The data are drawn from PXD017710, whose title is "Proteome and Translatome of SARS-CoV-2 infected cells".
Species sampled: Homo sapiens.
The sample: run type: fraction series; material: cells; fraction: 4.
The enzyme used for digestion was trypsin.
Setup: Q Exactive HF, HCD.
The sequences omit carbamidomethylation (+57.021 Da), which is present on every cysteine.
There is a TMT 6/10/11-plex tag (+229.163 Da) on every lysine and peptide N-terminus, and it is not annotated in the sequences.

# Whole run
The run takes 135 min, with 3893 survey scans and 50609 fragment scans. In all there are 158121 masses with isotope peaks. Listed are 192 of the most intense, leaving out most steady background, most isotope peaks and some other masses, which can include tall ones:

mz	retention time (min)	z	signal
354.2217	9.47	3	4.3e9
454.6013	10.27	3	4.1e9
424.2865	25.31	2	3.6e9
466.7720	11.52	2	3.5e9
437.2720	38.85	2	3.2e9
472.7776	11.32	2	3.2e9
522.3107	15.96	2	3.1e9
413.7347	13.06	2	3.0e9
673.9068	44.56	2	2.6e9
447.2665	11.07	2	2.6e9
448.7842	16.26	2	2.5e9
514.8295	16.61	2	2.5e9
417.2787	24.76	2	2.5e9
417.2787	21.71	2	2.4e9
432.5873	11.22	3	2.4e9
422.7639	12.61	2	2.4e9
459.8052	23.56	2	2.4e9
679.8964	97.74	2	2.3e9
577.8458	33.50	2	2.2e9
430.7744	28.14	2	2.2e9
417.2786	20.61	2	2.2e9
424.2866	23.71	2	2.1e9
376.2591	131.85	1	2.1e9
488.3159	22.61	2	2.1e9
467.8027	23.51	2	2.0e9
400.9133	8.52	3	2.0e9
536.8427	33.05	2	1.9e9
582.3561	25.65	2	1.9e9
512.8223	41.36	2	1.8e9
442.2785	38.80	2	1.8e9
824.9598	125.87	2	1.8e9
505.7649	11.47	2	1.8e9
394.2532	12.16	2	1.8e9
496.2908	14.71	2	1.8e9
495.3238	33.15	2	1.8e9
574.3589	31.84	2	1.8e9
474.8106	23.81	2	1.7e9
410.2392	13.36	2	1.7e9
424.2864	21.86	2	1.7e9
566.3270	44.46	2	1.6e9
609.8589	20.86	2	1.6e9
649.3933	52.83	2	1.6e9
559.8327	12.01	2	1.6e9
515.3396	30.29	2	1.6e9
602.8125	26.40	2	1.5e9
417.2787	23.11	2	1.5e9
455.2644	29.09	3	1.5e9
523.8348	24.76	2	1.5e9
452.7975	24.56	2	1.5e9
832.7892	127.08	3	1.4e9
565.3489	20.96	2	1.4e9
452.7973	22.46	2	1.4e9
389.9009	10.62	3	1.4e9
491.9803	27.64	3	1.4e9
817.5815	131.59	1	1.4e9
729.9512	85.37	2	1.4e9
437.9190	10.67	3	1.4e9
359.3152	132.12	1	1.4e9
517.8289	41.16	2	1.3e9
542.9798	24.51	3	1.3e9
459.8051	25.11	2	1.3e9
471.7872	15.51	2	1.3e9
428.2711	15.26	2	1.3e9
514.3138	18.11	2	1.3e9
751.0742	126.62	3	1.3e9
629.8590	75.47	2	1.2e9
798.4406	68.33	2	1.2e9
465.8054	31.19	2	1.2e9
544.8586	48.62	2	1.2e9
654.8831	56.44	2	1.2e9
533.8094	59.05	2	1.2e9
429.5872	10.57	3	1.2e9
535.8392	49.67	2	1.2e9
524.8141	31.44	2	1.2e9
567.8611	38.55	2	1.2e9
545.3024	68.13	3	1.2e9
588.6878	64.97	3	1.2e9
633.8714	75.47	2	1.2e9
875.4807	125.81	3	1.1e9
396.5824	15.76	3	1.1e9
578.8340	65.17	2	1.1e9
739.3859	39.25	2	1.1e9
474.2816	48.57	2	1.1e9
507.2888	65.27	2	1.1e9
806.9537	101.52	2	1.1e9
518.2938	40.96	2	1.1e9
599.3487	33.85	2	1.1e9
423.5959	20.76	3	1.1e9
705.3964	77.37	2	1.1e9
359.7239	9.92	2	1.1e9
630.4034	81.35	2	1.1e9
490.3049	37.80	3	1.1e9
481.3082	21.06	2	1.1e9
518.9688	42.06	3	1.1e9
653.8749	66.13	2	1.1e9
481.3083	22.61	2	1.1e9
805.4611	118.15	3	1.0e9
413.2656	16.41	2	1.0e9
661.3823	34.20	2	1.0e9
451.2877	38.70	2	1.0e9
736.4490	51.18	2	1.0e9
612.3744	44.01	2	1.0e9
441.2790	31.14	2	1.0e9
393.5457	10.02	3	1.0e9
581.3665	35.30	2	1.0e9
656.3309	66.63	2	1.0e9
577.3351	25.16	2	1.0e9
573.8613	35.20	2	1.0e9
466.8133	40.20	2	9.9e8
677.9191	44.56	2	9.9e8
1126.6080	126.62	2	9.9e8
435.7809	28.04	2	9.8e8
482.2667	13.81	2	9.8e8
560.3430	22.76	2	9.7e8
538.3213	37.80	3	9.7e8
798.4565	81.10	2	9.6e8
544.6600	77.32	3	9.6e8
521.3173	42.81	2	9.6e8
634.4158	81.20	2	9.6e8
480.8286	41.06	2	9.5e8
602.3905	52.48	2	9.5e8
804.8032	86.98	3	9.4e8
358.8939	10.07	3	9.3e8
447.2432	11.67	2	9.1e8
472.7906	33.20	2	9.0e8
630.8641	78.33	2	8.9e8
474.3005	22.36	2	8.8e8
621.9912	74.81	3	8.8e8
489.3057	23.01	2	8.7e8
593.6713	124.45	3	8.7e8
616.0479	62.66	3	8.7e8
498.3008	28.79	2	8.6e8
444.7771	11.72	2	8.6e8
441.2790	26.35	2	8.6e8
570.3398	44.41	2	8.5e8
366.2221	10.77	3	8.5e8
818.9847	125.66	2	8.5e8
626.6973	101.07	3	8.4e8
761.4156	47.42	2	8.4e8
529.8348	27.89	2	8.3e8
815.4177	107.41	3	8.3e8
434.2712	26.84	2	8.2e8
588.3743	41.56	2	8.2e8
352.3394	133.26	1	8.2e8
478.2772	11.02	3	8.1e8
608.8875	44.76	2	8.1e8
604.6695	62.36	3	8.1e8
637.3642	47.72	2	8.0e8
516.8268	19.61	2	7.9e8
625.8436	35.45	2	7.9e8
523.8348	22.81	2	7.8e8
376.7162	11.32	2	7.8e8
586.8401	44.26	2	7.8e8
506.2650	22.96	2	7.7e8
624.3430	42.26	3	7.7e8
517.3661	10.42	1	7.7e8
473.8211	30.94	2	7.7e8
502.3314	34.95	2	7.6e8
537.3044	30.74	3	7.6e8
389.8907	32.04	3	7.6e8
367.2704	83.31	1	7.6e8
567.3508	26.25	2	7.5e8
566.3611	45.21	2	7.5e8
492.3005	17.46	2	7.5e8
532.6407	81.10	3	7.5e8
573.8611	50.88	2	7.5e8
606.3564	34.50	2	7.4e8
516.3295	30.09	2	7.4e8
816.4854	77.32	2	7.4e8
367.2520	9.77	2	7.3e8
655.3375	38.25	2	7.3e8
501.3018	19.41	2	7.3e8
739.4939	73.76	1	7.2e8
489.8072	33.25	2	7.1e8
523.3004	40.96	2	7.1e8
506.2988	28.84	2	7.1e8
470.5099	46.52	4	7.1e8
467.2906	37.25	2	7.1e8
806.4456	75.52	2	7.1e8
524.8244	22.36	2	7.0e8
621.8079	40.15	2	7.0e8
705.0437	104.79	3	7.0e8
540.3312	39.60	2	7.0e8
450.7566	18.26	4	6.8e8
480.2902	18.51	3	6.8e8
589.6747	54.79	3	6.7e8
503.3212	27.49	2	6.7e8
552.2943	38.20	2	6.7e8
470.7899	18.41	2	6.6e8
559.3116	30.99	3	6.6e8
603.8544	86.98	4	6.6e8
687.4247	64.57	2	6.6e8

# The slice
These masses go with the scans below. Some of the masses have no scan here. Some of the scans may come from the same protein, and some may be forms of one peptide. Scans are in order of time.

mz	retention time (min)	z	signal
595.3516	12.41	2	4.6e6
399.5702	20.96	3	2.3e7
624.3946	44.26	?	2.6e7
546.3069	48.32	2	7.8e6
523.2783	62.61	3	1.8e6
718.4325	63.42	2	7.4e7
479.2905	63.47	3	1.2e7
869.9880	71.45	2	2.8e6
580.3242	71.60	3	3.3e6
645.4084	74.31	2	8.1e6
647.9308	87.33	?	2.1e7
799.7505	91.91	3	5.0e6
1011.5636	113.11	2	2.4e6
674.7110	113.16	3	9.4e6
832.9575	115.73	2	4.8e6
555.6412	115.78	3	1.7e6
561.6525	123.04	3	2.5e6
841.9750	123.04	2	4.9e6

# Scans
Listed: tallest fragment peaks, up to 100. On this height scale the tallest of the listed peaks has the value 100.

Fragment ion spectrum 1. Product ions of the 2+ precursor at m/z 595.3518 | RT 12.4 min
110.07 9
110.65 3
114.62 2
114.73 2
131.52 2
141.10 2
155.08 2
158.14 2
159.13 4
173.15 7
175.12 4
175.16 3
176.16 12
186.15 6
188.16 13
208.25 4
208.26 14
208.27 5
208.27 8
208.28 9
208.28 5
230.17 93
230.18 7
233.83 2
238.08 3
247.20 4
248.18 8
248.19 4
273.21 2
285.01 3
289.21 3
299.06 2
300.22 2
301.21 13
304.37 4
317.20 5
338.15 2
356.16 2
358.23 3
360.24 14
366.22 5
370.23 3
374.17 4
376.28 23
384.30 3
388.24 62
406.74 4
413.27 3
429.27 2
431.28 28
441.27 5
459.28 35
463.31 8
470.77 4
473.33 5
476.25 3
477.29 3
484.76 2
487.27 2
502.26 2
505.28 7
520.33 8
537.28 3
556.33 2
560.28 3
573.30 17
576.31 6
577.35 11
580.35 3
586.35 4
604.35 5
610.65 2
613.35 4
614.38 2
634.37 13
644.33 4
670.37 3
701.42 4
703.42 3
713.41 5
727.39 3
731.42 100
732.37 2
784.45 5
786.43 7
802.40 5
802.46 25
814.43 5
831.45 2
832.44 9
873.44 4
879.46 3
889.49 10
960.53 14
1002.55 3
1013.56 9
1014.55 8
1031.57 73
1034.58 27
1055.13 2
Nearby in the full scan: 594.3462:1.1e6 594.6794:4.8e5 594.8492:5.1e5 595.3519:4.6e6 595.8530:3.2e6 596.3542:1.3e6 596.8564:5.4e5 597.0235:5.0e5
Peptide call: QTPGGGSK 99%
Assignments:
230.17 tag ion
356.16 internal-PGGGS
358.23 b1
366.22 y6^2
376.28 y1
431.28 a2
441.27 b2-H2O
459.28 b2
463.31 y2
520.33 y3
556.33 b3
577.35 y4
586.35 precursor-H2O^2
613.35 b4
634.37 y5
670.37 b5
713.41 y6-H2O
727.39 b6
731.42 y6
786.43 a7
814.43 b7

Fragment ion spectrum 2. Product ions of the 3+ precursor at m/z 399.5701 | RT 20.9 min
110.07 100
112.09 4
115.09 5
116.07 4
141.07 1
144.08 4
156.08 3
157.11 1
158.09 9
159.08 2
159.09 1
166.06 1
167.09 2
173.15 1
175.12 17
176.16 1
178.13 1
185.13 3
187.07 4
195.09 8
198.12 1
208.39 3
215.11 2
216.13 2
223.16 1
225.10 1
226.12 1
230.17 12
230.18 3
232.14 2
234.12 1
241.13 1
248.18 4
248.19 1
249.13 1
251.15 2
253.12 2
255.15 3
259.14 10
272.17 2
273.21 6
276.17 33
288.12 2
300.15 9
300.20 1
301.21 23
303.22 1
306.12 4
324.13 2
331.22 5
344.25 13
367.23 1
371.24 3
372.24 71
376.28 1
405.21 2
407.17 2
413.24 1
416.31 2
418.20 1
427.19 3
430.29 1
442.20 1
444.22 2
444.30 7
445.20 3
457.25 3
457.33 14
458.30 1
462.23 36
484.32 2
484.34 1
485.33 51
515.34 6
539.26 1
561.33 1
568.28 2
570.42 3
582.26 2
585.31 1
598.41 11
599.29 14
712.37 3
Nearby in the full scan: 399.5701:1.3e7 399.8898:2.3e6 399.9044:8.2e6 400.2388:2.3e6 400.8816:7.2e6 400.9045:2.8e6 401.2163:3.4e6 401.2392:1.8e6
Peptide call: AALLHGETR 99%
Assignments:
110.07 imm H
112.09 imm R-NH3
157.11 y1-H2O
158.09 y1-NH3
159.08 internal-GE-CO
167.09 internal-HG-CO
175.12 y1
185.13 internal-AL
187.07 internal-GE
195.09 internal-HG
223.16 internal-LH-CO
230.17 tag ion
251.15 internal-LH
259.14 y2-NH3
273.21 a1
276.17 y2
288.12 internal-GET
300.15 y5^2
301.21 b1
306.12 internal-HGE-H2O
324.13 internal-HGE
344.25 a2
372.24 b2
405.21 y3
444.22 y4-H2O
445.20 y4-NH3
457.33 a3
462.23 y4
485.33 b3
570.42 a4
582.26 y5-NH3
598.41 b4
599.29 y5
712.37 y6

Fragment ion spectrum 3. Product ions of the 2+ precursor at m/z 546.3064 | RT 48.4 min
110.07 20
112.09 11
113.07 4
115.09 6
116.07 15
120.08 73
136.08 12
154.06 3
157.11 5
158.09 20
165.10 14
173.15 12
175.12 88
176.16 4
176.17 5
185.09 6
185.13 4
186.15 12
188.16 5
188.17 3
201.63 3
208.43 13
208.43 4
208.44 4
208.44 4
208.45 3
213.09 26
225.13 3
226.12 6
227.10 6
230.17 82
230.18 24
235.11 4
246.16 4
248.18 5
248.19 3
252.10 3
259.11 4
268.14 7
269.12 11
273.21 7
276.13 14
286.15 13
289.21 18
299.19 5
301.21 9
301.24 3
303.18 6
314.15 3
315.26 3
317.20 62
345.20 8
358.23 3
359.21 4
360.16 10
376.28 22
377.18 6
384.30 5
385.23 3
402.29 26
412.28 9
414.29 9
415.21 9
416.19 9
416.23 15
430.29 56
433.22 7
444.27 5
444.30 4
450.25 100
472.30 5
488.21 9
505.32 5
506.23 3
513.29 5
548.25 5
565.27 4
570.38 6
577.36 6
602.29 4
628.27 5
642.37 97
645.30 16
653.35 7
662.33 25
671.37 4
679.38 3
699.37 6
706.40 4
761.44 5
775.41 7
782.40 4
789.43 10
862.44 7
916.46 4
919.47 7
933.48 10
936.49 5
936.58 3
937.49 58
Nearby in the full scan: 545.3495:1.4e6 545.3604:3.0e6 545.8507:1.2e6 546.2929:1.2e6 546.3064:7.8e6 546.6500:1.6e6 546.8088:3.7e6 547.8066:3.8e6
Peptide call: SIPDFQR 99%
Assignments:
112.09 imm R-NH3
120.08 imm F
157.11 y1-H2O
158.09 y1-NH3
175.12 y1
185.09 internal-PD-CO
213.09 internal-PD
230.17 tag ion
276.13 internal-FQ
286.15 y2-NH3
289.21 a1
303.18 y2
317.20 b1
360.16 internal-PDF
402.29 a2
412.28 b2-H2O
430.29 b2
433.22 y3-NH3
450.25 y3
488.21 internal-PDFQ
548.25 y4-NH3
565.27 y4
642.37 b4
645.30 y5-NH3
662.33 y5
761.44 a5
775.41 y6
789.43 b5

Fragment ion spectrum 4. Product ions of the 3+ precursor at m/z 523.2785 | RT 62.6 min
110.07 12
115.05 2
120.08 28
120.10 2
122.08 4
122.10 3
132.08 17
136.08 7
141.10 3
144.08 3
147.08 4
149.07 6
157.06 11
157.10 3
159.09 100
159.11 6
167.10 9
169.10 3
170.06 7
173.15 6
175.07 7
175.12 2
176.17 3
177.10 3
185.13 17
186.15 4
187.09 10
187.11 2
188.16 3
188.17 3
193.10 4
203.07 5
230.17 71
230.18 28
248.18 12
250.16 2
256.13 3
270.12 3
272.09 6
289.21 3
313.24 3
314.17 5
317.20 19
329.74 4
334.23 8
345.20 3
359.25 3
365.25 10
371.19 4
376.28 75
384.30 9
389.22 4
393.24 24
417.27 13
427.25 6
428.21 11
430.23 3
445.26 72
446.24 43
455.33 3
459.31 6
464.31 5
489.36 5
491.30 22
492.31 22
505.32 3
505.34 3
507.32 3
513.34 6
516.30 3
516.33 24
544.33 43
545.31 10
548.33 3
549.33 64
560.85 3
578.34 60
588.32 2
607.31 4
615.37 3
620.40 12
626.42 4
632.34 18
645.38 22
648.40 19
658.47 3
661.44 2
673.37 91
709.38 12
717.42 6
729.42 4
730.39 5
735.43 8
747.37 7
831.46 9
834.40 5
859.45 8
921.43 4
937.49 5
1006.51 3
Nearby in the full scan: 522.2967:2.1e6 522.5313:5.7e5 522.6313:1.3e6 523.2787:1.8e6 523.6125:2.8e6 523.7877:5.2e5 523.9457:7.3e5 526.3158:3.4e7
Peptide call: SQVEWMSDK 99%
Assignments:
159.09 imm W
175.07 internal-SD-CO
203.07 internal-SD
230.17 tag ion
289.21 a1
317.20 b1
359.25 y1-NH3
376.28 y1
417.27 a2
427.25 b2-H2O
445.26 b2
491.30 y2
516.33 a3
544.33 b3
578.34 y3
645.38 a4
673.37 b4
709.38 y4
831.46 a5
859.45 b5

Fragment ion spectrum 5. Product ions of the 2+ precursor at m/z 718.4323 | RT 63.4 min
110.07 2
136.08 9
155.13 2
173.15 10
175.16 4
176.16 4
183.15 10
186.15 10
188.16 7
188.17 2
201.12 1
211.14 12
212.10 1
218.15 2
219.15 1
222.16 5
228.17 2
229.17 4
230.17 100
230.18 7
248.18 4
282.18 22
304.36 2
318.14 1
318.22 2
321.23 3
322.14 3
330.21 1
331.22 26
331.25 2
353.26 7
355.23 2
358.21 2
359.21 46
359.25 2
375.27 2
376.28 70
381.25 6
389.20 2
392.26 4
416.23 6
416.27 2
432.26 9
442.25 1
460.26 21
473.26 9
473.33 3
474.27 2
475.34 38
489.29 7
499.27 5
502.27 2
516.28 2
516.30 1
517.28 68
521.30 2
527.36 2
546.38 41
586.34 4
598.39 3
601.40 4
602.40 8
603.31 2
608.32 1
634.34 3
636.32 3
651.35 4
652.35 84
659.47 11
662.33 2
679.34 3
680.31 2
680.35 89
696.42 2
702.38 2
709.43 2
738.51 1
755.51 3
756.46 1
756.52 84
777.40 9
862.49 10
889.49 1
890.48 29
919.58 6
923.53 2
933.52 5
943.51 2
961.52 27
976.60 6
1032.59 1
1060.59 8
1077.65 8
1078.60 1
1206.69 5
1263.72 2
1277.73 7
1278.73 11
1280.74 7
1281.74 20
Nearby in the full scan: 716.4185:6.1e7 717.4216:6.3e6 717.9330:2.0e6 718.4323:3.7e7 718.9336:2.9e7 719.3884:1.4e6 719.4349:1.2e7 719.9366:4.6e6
Peptide call: ETGYPLAVK 99%
Assignments:
136.08 imm Y
183.15 internal-PL-CO
211.14 internal-PL
230.17 tag ion
282.18 internal-PLA
318.14 internal-GYP
322.14 internal-TGY
331.22 a1
359.21 b1
359.25 y1-NH3
376.28 y1
381.25 internal-PLAV
432.26 a2
442.25 b2-H2O
460.26 b2
475.34 y2
489.29 a3
499.27 b3-H2O
517.28 b3
546.38 y3
652.35 a4
659.47 y4
662.33 b4-H2O
680.35 b4
709.43 precursor-H2O^2
756.52 y5
777.40 b5
862.49 a6
890.48 b6
919.58 y6
933.52 a7
943.51 b7-H2O
961.52 b7
976.60 y7
1032.59 a8
1060.59 b8
1077.65 y8

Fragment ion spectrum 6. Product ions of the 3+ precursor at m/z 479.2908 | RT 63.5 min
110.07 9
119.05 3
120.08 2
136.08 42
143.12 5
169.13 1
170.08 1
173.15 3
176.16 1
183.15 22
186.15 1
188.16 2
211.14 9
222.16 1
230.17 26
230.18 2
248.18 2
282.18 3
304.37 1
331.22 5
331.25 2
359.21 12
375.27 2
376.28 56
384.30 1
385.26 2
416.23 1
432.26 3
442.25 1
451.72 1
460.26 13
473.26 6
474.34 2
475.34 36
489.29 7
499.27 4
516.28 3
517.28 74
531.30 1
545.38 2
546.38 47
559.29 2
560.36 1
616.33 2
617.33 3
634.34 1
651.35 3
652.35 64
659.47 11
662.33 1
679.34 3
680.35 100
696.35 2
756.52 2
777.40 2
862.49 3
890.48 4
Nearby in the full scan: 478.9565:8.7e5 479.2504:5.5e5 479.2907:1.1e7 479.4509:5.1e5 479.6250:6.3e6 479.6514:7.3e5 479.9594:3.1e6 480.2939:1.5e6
The same neutral mass as scan 5, in a different charge state and at about the same time. The peaks in common include scan 5's b4, b5, b6, y1, y2, y3, y4 and y5.
Peptide call: ETGYPLAVK 99%
Assignments:
136.08 imm Y
183.15 internal-PL-CO
211.14 internal-PL
230.17 tag ion
282.18 internal-PLA
331.22 a1
359.21 b1
376.28 y1
432.26 a2
442.25 b2-H2O
460.26 b2
475.34 y2
489.29 a3
499.27 b3-H2O
517.28 b3
546.38 y3
652.35 a4
659.47 y4
662.33 b4-H2O
680.35 b4
756.52 y5
777.40 b5
862.49 a6
890.48 b6

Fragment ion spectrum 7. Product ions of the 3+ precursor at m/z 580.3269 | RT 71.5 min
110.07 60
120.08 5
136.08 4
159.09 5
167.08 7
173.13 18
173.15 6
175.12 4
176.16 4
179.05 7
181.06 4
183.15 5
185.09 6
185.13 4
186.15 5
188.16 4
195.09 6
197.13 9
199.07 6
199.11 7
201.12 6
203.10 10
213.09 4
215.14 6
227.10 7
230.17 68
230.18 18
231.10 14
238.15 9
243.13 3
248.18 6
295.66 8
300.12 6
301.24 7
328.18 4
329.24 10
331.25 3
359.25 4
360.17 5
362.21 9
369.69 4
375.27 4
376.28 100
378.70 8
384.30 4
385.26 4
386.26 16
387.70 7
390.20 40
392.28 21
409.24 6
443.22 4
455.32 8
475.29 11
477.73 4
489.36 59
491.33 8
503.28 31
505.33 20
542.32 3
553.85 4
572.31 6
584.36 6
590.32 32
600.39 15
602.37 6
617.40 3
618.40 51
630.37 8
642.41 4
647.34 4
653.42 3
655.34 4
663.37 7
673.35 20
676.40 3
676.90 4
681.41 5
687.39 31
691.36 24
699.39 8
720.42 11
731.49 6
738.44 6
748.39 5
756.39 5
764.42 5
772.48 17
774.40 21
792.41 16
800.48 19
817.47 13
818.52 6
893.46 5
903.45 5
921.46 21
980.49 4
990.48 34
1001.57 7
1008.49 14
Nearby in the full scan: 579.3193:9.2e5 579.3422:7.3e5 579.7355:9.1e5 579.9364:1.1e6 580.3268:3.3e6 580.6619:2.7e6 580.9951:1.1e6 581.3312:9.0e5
Peptide call: CISTTESIEIK 99%
Assignments:
173.13 internal-IS-CO
185.09 internal-TT-H2O
201.12 internal-IS
203.10 internal-TT
213.09 internal-TE-H2O
215.14 internal-IE-CO
230.17 tag ion
231.10 internal-TE
243.13 internal-IE
359.25 y1-NH3
362.21 a1
376.28 y1
390.20 b1
475.29 a2
489.36 y2
503.28 b2
572.31 b3-H2O
590.32 b3
600.39 y3-H2O
618.40 y3
663.37 a4
673.35 b4-H2O
691.36 b4
731.49 y4
764.42 a5
774.40 b5-H2O
792.41 b5
818.52 y5
893.46 a6
903.45 b6-H2O
921.46 b6
980.49 a7
990.48 b7-H2O
1008.49 b7

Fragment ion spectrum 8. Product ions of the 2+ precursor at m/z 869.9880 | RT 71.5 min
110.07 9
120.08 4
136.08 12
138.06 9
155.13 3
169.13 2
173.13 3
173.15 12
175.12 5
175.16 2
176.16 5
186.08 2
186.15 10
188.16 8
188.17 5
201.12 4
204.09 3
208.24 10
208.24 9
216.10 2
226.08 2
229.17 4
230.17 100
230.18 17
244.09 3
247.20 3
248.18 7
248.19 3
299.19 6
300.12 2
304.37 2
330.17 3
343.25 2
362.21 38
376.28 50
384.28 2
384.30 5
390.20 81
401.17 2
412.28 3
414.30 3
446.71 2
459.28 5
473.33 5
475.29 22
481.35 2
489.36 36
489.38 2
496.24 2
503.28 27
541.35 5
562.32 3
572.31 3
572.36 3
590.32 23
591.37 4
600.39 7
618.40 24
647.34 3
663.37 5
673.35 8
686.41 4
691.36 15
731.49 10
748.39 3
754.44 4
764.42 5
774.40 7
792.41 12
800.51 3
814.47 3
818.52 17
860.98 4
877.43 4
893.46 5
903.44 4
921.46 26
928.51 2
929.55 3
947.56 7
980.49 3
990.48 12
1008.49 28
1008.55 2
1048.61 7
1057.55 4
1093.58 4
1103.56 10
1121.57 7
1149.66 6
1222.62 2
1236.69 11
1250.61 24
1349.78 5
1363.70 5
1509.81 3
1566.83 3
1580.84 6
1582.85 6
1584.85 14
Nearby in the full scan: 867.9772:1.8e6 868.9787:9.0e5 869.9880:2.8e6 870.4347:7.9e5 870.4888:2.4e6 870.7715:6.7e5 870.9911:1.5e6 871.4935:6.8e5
The same neutral mass as scan 7, in a different charge state and at about the same time. Recurring here: that scan's b5, b6, b7, y1, y2, y3, y4 and y5.
Peptide call: CISTTESIEIK 99%
Assignments:
173.13 internal-IS-CO
201.12 internal-IS
230.17 tag ion
330.17 internal-ESI
362.21 a1
376.28 y1
390.20 b1
475.29 a2
489.36 y2
503.28 b2
562.32 a3
572.31 b3-H2O
590.32 b3
600.39 y3-H2O
618.40 y3
663.37 a4
673.35 b4-H2O
691.36 b4
731.49 y4
764.42 a5
774.40 b5-H2O
792.41 b5
800.51 y5-H2O
818.52 y5
860.98 precursor-H2O^2
893.46 a6
903.44 b6-H2O
921.46 b6
929.55 y6-H2O
947.56 y6
980.49 a7
990.48 b7-H2O
1008.49 b7
1048.61 y7
1093.58 a8
1103.56 b8-H2O
1121.57 b8
1149.66 y8
1222.62 a9
1236.69 y9
1250.61 b9
1349.78 y10
1363.70 b10

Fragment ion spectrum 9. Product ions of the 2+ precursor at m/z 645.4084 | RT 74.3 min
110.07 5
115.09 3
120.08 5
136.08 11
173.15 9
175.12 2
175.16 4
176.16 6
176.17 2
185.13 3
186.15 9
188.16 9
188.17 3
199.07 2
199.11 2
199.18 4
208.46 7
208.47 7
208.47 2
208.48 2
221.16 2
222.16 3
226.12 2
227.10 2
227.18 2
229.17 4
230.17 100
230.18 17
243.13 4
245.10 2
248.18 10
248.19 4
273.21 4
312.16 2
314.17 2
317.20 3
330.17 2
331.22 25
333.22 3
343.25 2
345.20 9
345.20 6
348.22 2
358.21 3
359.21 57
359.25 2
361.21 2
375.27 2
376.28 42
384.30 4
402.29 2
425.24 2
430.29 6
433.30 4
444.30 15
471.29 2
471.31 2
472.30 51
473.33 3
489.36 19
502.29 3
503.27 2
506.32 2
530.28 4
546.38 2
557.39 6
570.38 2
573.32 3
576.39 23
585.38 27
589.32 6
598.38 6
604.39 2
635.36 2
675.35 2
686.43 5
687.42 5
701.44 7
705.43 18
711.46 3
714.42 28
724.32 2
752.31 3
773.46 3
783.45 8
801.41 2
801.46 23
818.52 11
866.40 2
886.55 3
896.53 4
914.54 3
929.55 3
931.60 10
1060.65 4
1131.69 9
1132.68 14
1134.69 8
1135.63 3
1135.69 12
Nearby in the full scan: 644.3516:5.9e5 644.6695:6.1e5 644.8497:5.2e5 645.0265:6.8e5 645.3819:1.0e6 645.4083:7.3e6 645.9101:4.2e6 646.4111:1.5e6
Peptide call: ELIESIK 50%; or EILESLK 50%
Assignments (top candidate):
199.18 internal-LI-CO
227.18 internal-LI
230.17 tag ion
243.13 internal-IE
312.16 internal-IES-H2O
330.17 internal-IES
331.22 a1
359.21 b1
359.25 y1-NH3
376.28 y1
444.30 a2
472.30 b2
489.36 y2
557.39 a3
576.39 y3
585.38 b3
686.43 a4
687.42 y4-H2O
705.43 y4
714.42 b4
773.46 a5
783.45 b5-H2O
801.46 b5
818.52 y5
886.55 a6
896.53 b6-H2O
914.54 b6
931.60 y6

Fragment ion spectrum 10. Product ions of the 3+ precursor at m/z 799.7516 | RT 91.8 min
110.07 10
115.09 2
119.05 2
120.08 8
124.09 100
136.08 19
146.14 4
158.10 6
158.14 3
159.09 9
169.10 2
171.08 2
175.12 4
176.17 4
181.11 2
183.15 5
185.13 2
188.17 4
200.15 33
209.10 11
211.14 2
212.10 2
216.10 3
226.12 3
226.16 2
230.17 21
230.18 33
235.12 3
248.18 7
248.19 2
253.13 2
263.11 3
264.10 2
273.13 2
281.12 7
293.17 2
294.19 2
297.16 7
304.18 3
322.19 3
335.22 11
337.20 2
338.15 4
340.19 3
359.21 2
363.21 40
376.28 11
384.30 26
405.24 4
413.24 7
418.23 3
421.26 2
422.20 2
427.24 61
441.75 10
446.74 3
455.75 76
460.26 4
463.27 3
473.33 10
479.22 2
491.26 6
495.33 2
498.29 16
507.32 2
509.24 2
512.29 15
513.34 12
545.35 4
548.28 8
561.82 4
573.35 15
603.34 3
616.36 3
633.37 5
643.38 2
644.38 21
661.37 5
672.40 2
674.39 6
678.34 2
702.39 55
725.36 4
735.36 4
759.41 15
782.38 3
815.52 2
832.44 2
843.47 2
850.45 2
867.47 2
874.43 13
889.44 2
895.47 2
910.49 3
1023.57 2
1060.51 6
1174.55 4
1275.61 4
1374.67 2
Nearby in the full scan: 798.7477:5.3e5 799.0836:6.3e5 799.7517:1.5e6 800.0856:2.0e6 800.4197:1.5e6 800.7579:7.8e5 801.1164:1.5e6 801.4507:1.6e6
Peptide call: no reliable match

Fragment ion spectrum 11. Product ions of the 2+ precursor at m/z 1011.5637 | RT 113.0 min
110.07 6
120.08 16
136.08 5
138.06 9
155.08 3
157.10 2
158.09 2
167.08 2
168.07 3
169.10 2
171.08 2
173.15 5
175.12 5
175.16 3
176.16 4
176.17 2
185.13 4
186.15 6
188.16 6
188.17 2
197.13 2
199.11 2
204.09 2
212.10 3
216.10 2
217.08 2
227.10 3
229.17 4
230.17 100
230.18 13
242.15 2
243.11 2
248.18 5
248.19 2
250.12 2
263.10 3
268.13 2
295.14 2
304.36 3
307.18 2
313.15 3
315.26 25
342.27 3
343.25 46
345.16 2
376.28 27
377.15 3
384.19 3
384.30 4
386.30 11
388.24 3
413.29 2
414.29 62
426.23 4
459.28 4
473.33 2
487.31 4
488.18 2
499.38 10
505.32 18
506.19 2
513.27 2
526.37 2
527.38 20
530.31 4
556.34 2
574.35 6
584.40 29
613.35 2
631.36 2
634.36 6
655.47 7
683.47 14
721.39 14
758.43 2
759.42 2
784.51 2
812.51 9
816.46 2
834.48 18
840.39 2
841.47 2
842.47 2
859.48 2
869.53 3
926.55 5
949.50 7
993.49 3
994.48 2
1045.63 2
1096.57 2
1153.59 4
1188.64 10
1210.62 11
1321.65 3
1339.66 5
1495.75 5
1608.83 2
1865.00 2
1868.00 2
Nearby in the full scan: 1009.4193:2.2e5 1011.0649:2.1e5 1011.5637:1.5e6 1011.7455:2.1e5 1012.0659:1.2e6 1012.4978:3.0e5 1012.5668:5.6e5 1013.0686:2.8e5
Peptide call: LAIGVEGGFDLSEEK 99%
Assignments:
120.08 imm F
157.10 internal-GV
185.13 internal-AI
217.08 internal-SE
230.17 tag ion
242.15 internal-AIG
263.10 internal-FD
315.26 a1
343.25 b1
376.28 y1
377.15 internal-GGFD
386.30 a2
414.29 b2
487.31 y2-H2O
499.38 a3
505.32 y2
527.38 b3
584.40 b4
634.36 y3
655.47 a5
683.47 b5
721.39 y4
784.51 a6
812.51 b6
816.46 y5-H2O
834.48 y5
869.53 b7
926.55 b8
949.50 y6
1096.57 y7
1153.59 y8
1188.64 b10
1210.62 y9
1321.65 y10-H2O
1339.66 y10
1495.75 y12
1608.83 y13

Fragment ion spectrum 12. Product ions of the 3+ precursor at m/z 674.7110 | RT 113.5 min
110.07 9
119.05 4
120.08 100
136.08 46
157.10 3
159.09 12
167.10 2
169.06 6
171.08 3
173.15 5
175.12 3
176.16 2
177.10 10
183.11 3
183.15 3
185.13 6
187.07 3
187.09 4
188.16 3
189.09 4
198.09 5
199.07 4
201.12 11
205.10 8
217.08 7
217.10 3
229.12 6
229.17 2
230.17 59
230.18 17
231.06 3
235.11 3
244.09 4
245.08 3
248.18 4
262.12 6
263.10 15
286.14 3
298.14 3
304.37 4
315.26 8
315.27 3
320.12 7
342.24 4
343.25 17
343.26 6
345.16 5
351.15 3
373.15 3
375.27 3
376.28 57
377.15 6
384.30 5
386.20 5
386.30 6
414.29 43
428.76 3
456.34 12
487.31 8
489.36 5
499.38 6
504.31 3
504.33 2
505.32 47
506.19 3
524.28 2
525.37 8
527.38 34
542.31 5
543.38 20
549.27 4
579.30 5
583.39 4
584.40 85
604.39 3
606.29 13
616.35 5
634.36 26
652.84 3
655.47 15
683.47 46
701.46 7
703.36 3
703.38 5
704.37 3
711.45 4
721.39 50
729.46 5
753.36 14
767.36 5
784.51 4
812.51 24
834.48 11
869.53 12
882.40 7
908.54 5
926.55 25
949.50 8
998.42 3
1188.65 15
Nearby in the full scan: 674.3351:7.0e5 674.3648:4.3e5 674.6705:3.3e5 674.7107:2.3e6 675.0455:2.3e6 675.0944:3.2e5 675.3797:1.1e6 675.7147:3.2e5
The same neutral mass as scan 11, at another charge and at about the same time. The peaks in common include scan 11's b8, b10, y1, y2, y3, y4, y5 and y6.
Peptide call: LAIGVEGGFDLSEEK 99%
Assignments:
120.08 imm F
157.10 internal-GV
169.06 internal-EG-H2O
177.10 internal-GF-CO
183.11 internal-LS-H2O
185.13 internal-AI
187.07 internal-EG
189.09 internal-SE-CO
199.07 internal-SE-H2O
201.12 internal-LS
205.10 internal-GF
217.08 internal-SE
229.12 internal-VE
230.17 tag ion
235.11 internal-FD-CO
244.09 internal-EGG
262.12 internal-GGF
263.10 internal-FD
286.14 internal-GVE
315.26 a1
320.12 internal-GFD
343.25 b1
376.28 y1
377.15 internal-GGFD
386.30 a2
414.29 b2
487.31 y2-H2O
499.38 a3
505.32 y2
527.38 b3
584.40 b4
616.35 y3-H2O
634.36 y3
655.47 a5
683.47 b5
703.38 y4-H2O
704.37 y4-NH3
721.39 y4
784.51 a6
812.51 b6
834.48 y5
869.53 b7
908.54 b8-H2O
926.55 b8
949.50 y6
1188.65 b10

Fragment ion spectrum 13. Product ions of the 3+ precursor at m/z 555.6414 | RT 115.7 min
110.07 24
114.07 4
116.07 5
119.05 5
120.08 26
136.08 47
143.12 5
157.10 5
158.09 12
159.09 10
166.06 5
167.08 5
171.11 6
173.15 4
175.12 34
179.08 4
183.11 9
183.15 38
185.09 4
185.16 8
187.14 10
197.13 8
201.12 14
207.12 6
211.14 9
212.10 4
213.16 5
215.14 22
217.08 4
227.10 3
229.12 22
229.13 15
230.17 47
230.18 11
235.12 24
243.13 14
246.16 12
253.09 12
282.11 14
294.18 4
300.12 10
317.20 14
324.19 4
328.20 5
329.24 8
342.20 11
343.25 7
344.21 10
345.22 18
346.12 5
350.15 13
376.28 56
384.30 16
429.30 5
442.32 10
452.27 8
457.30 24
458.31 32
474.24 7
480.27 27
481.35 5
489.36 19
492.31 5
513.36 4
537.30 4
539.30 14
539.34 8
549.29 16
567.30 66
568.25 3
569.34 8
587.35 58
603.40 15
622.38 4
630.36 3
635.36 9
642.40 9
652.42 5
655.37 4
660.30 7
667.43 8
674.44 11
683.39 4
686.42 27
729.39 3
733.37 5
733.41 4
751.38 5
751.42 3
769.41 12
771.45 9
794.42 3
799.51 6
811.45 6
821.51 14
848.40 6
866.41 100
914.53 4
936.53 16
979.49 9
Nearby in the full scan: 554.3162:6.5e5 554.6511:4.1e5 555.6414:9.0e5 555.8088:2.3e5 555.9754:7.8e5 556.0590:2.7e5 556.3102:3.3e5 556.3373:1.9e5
Peptide call: SYSPSDLVELVAR 99%
Assignments:
136.08 imm Y
143.12 internal-VA-CO
157.10 internal-SP-CO
158.09 y1-NH3
167.08 internal-SP-H2O
171.11 internal-VA
175.12 y1
185.09 internal-SP
185.16 internal-LV-CO
201.12 internal-DL-CO
213.16 internal-LV
215.14 internal-EL-CO
229.12 internal-DL
229.13 y2-NH3
230.17 tag ion
243.13 internal-EL
246.16 y2
282.11 internal-PSD-H2O
294.18 y5^2
300.12 internal-PSD
317.20 b1
324.19 internal-LVE-H2O
328.20 y3-NH3
342.20 internal-LVE
345.22 y3
452.27 a2
458.31 y4
480.27 b2
539.30 a3
549.29 b3-H2O
567.30 b3
569.34 y5-H2O
587.35 y5
686.42 y6
733.37 b5-H2O
751.38 b5
799.51 y7
848.40 b6-H2O
866.41 b6
914.53 y8
979.49 b7

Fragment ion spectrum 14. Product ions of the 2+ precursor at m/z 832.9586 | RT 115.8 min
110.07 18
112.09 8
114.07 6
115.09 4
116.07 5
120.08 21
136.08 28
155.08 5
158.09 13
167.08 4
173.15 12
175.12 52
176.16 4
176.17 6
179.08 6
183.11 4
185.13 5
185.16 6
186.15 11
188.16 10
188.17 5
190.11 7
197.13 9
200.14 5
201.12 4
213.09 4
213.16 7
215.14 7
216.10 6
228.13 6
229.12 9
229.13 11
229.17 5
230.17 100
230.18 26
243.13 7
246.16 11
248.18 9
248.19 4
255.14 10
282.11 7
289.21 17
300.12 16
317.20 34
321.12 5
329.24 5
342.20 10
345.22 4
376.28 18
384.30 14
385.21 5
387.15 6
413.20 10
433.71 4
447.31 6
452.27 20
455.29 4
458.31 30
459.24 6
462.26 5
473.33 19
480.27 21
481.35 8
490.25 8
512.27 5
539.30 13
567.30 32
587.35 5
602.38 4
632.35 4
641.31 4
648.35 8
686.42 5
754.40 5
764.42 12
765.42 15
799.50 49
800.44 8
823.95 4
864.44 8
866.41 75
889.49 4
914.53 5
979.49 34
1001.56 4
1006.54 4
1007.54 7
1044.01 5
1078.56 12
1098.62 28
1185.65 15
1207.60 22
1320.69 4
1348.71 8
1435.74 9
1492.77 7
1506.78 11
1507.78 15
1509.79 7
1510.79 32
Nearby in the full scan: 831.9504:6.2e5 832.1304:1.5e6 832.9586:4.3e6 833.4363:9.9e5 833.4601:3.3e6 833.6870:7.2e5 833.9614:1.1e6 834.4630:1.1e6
The same neutral mass as scan 13, at another charge and at about the same time. Shared peaks include scan 13's y1, y2, y3, y4, y5, y6, y7 and y8.
Peptide call: SYSPSDLVELVAR 99%
Assignments:
112.09 imm R-NH3
136.08 imm Y
158.09 y1-NH3
175.12 y1
185.16 internal-LV-CO
201.12 internal-DL-CO
213.16 internal-LV
215.14 internal-EL-CO
229.12 internal-DL
229.13 y2-NH3
230.17 tag ion
243.13 internal-EL
246.16 y2
282.11 internal-PSD-H2O
289.21 a1
300.12 internal-PSD
317.20 b1
342.20 internal-LVE
345.22 y3
387.15 internal-SPSD
413.20 internal-PSDL
452.27 a2
455.29 internal-LVEL
458.31 y4
462.26 b2-H2O
480.27 b2
512.27 internal-PSDLV
539.30 a3
567.30 b3
587.35 y5
641.31 internal-PSDLVE
686.42 y6
799.50 y7
823.95 precursor-H2O^2
866.41 b6
914.53 y8
979.49 b7
1001.56 y9
1078.56 b8
1098.62 y10
1185.65 y11
1207.60 b9
1320.69 b10
1348.71 y12

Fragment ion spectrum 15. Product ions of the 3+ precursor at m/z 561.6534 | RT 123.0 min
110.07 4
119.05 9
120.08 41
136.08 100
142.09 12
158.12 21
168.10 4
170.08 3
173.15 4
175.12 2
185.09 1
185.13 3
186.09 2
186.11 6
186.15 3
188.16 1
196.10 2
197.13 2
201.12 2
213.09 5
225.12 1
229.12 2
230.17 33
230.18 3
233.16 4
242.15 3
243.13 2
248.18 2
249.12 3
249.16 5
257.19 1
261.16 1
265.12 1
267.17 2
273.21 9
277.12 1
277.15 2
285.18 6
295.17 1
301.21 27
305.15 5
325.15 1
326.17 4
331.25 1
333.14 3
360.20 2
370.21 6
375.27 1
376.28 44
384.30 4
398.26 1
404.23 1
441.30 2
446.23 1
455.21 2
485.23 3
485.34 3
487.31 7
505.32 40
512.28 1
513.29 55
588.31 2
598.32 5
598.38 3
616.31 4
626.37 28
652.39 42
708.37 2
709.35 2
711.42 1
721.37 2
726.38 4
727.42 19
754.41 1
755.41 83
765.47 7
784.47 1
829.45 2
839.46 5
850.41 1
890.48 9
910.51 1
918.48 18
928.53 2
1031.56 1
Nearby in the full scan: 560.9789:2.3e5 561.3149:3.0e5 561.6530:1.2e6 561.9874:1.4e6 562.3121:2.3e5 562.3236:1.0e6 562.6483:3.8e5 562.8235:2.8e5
Peptide call: APDLEYLFEK 99%
Assignments:
120.08 imm F
136.08 imm Y
185.09 internal-PD-CO
201.12 internal-DL-CO
213.09 internal-PD
225.12 internal-LE-H2O
229.12 internal-DL
230.17 tag ion
233.16 internal-LF-CO
243.13 internal-LE
249.12 internal-FE-CO
249.16 internal-YL-CO
261.16 internal-LF
273.21 a1
277.12 internal-FE
277.15 internal-YL
301.21 b1
326.17 internal-PDL
376.28 y1
398.26 b2
455.21 internal-PDLE
487.31 y2-H2O
505.32 y2
513.29 b3
598.38 a4
626.37 b4
652.39 y3
727.42 a5
755.41 b5
765.47 y4
890.48 a6
918.48 b6
928.53 y5
1031.56 b7

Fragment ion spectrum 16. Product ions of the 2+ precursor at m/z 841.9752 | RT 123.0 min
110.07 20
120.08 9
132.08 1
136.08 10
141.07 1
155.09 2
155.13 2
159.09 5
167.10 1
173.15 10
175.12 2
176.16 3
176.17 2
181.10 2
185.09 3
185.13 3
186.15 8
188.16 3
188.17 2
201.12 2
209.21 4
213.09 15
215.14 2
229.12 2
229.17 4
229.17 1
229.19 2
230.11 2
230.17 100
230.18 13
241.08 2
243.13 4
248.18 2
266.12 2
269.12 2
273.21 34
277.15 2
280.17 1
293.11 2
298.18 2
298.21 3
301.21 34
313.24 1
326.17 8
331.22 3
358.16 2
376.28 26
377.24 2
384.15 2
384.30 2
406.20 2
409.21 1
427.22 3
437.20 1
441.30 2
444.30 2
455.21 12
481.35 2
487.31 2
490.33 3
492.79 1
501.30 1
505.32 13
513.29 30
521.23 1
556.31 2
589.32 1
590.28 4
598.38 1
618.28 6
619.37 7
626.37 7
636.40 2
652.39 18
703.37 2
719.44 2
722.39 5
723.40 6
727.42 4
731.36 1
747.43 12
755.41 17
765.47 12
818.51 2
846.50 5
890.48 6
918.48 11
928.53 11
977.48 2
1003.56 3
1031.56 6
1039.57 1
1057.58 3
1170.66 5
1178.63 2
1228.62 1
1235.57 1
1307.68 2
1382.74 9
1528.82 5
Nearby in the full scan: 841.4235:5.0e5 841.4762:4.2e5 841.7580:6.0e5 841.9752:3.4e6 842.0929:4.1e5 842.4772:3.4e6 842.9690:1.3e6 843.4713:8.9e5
The same neutral mass as scan 15, at another charge and at about the same time. Recurring here: scan 15's b5, b6, b7, y1, y2, y3, y4 and y5.
Peptide call: APDLEYLFEK 99%
Assignments:
120.08 imm F
136.08 imm Y
185.09 internal-PD-CO
201.12 internal-DL-CO
213.09 internal-PD
215.14 internal-LE-CO
229.12 internal-DL
230.17 tag ion
243.13 internal-LE
273.21 a1
277.15 internal-YL
293.11 internal-EY
301.21 b1
326.17 internal-PDL
358.16 internal-DLE
376.28 y1
406.20 internal-LEY
455.21 internal-PDLE
487.31 y2-H2O
505.32 y2
513.29 b3
521.23 internal-DLEY
598.38 a4
618.28 internal-PDLEY
626.37 b4
652.39 y3
727.42 a5
731.36 internal-PDLEYL
755.41 b5
765.47 y4
890.48 a6
918.48 b6
928.53 y5
1003.56 a7
1031.56 b7
1039.57 y6-H2O
1057.58 y6
1170.66 y7
1178.63 b8
1307.68 b9
1382.74 y9

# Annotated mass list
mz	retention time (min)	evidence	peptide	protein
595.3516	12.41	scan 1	QTPGGGSK	NES
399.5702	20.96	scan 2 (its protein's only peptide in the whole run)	AALLHGETR	RPP30 (rests on one peptide)
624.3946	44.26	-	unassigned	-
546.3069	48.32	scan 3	SIPDFQR	USP5
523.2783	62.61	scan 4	SQVEWMSDK	CPSF2
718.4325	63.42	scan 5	ETGYPLAVK	USP5
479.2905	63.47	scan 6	ETGYPLAVK	USP5
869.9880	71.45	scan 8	CISTTESIEIK	CPSF2
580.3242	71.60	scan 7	CISTTESIEIK	CPSF2
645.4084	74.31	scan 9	ELIESIK (I or L uncertain)	NES (or a close relative)
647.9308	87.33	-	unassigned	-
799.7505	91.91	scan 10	unassigned	-
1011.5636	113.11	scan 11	LAIGVEGGFDLSEEK	USP5
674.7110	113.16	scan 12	LAIGVEGGFDLSEEK	USP5
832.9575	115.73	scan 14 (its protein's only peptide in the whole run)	SYSPSDLVELVAR	ELP3 (rests on one peptide)
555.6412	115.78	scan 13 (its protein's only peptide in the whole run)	SYSPSDLVELVAR	ELP3 (rests on one peptide)
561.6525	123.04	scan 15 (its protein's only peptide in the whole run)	APDLEYLFEK	SDHAF2 (rests on one peptide)
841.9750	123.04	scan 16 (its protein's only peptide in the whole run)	APDLEYLFEK	SDHAF2 (rests on one peptide)

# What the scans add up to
- Scans 1 and 9: 2 peptides of Nestin (NES, P48681). These scans cover residues 314-321 and 824-830 of its 1621 residues. 1 of the peptides could also come from a close relative.
- Scans 3, 5, 6, 11 and 12: 3 peptides of Ubiquitin carboxyl-terminal hydrolase 5 (USP5, P45974). These scans cover residues 99-113, 239-247 and 346-352 of its 858 residues.
- Scans 4, 7 and 8: 2 peptides of Cleavage and polyadenylation specificity factor subunit 2 (CPSF2, Q9P2I0). These scans cover residues 282-290 and 522-532 of its 782 residues.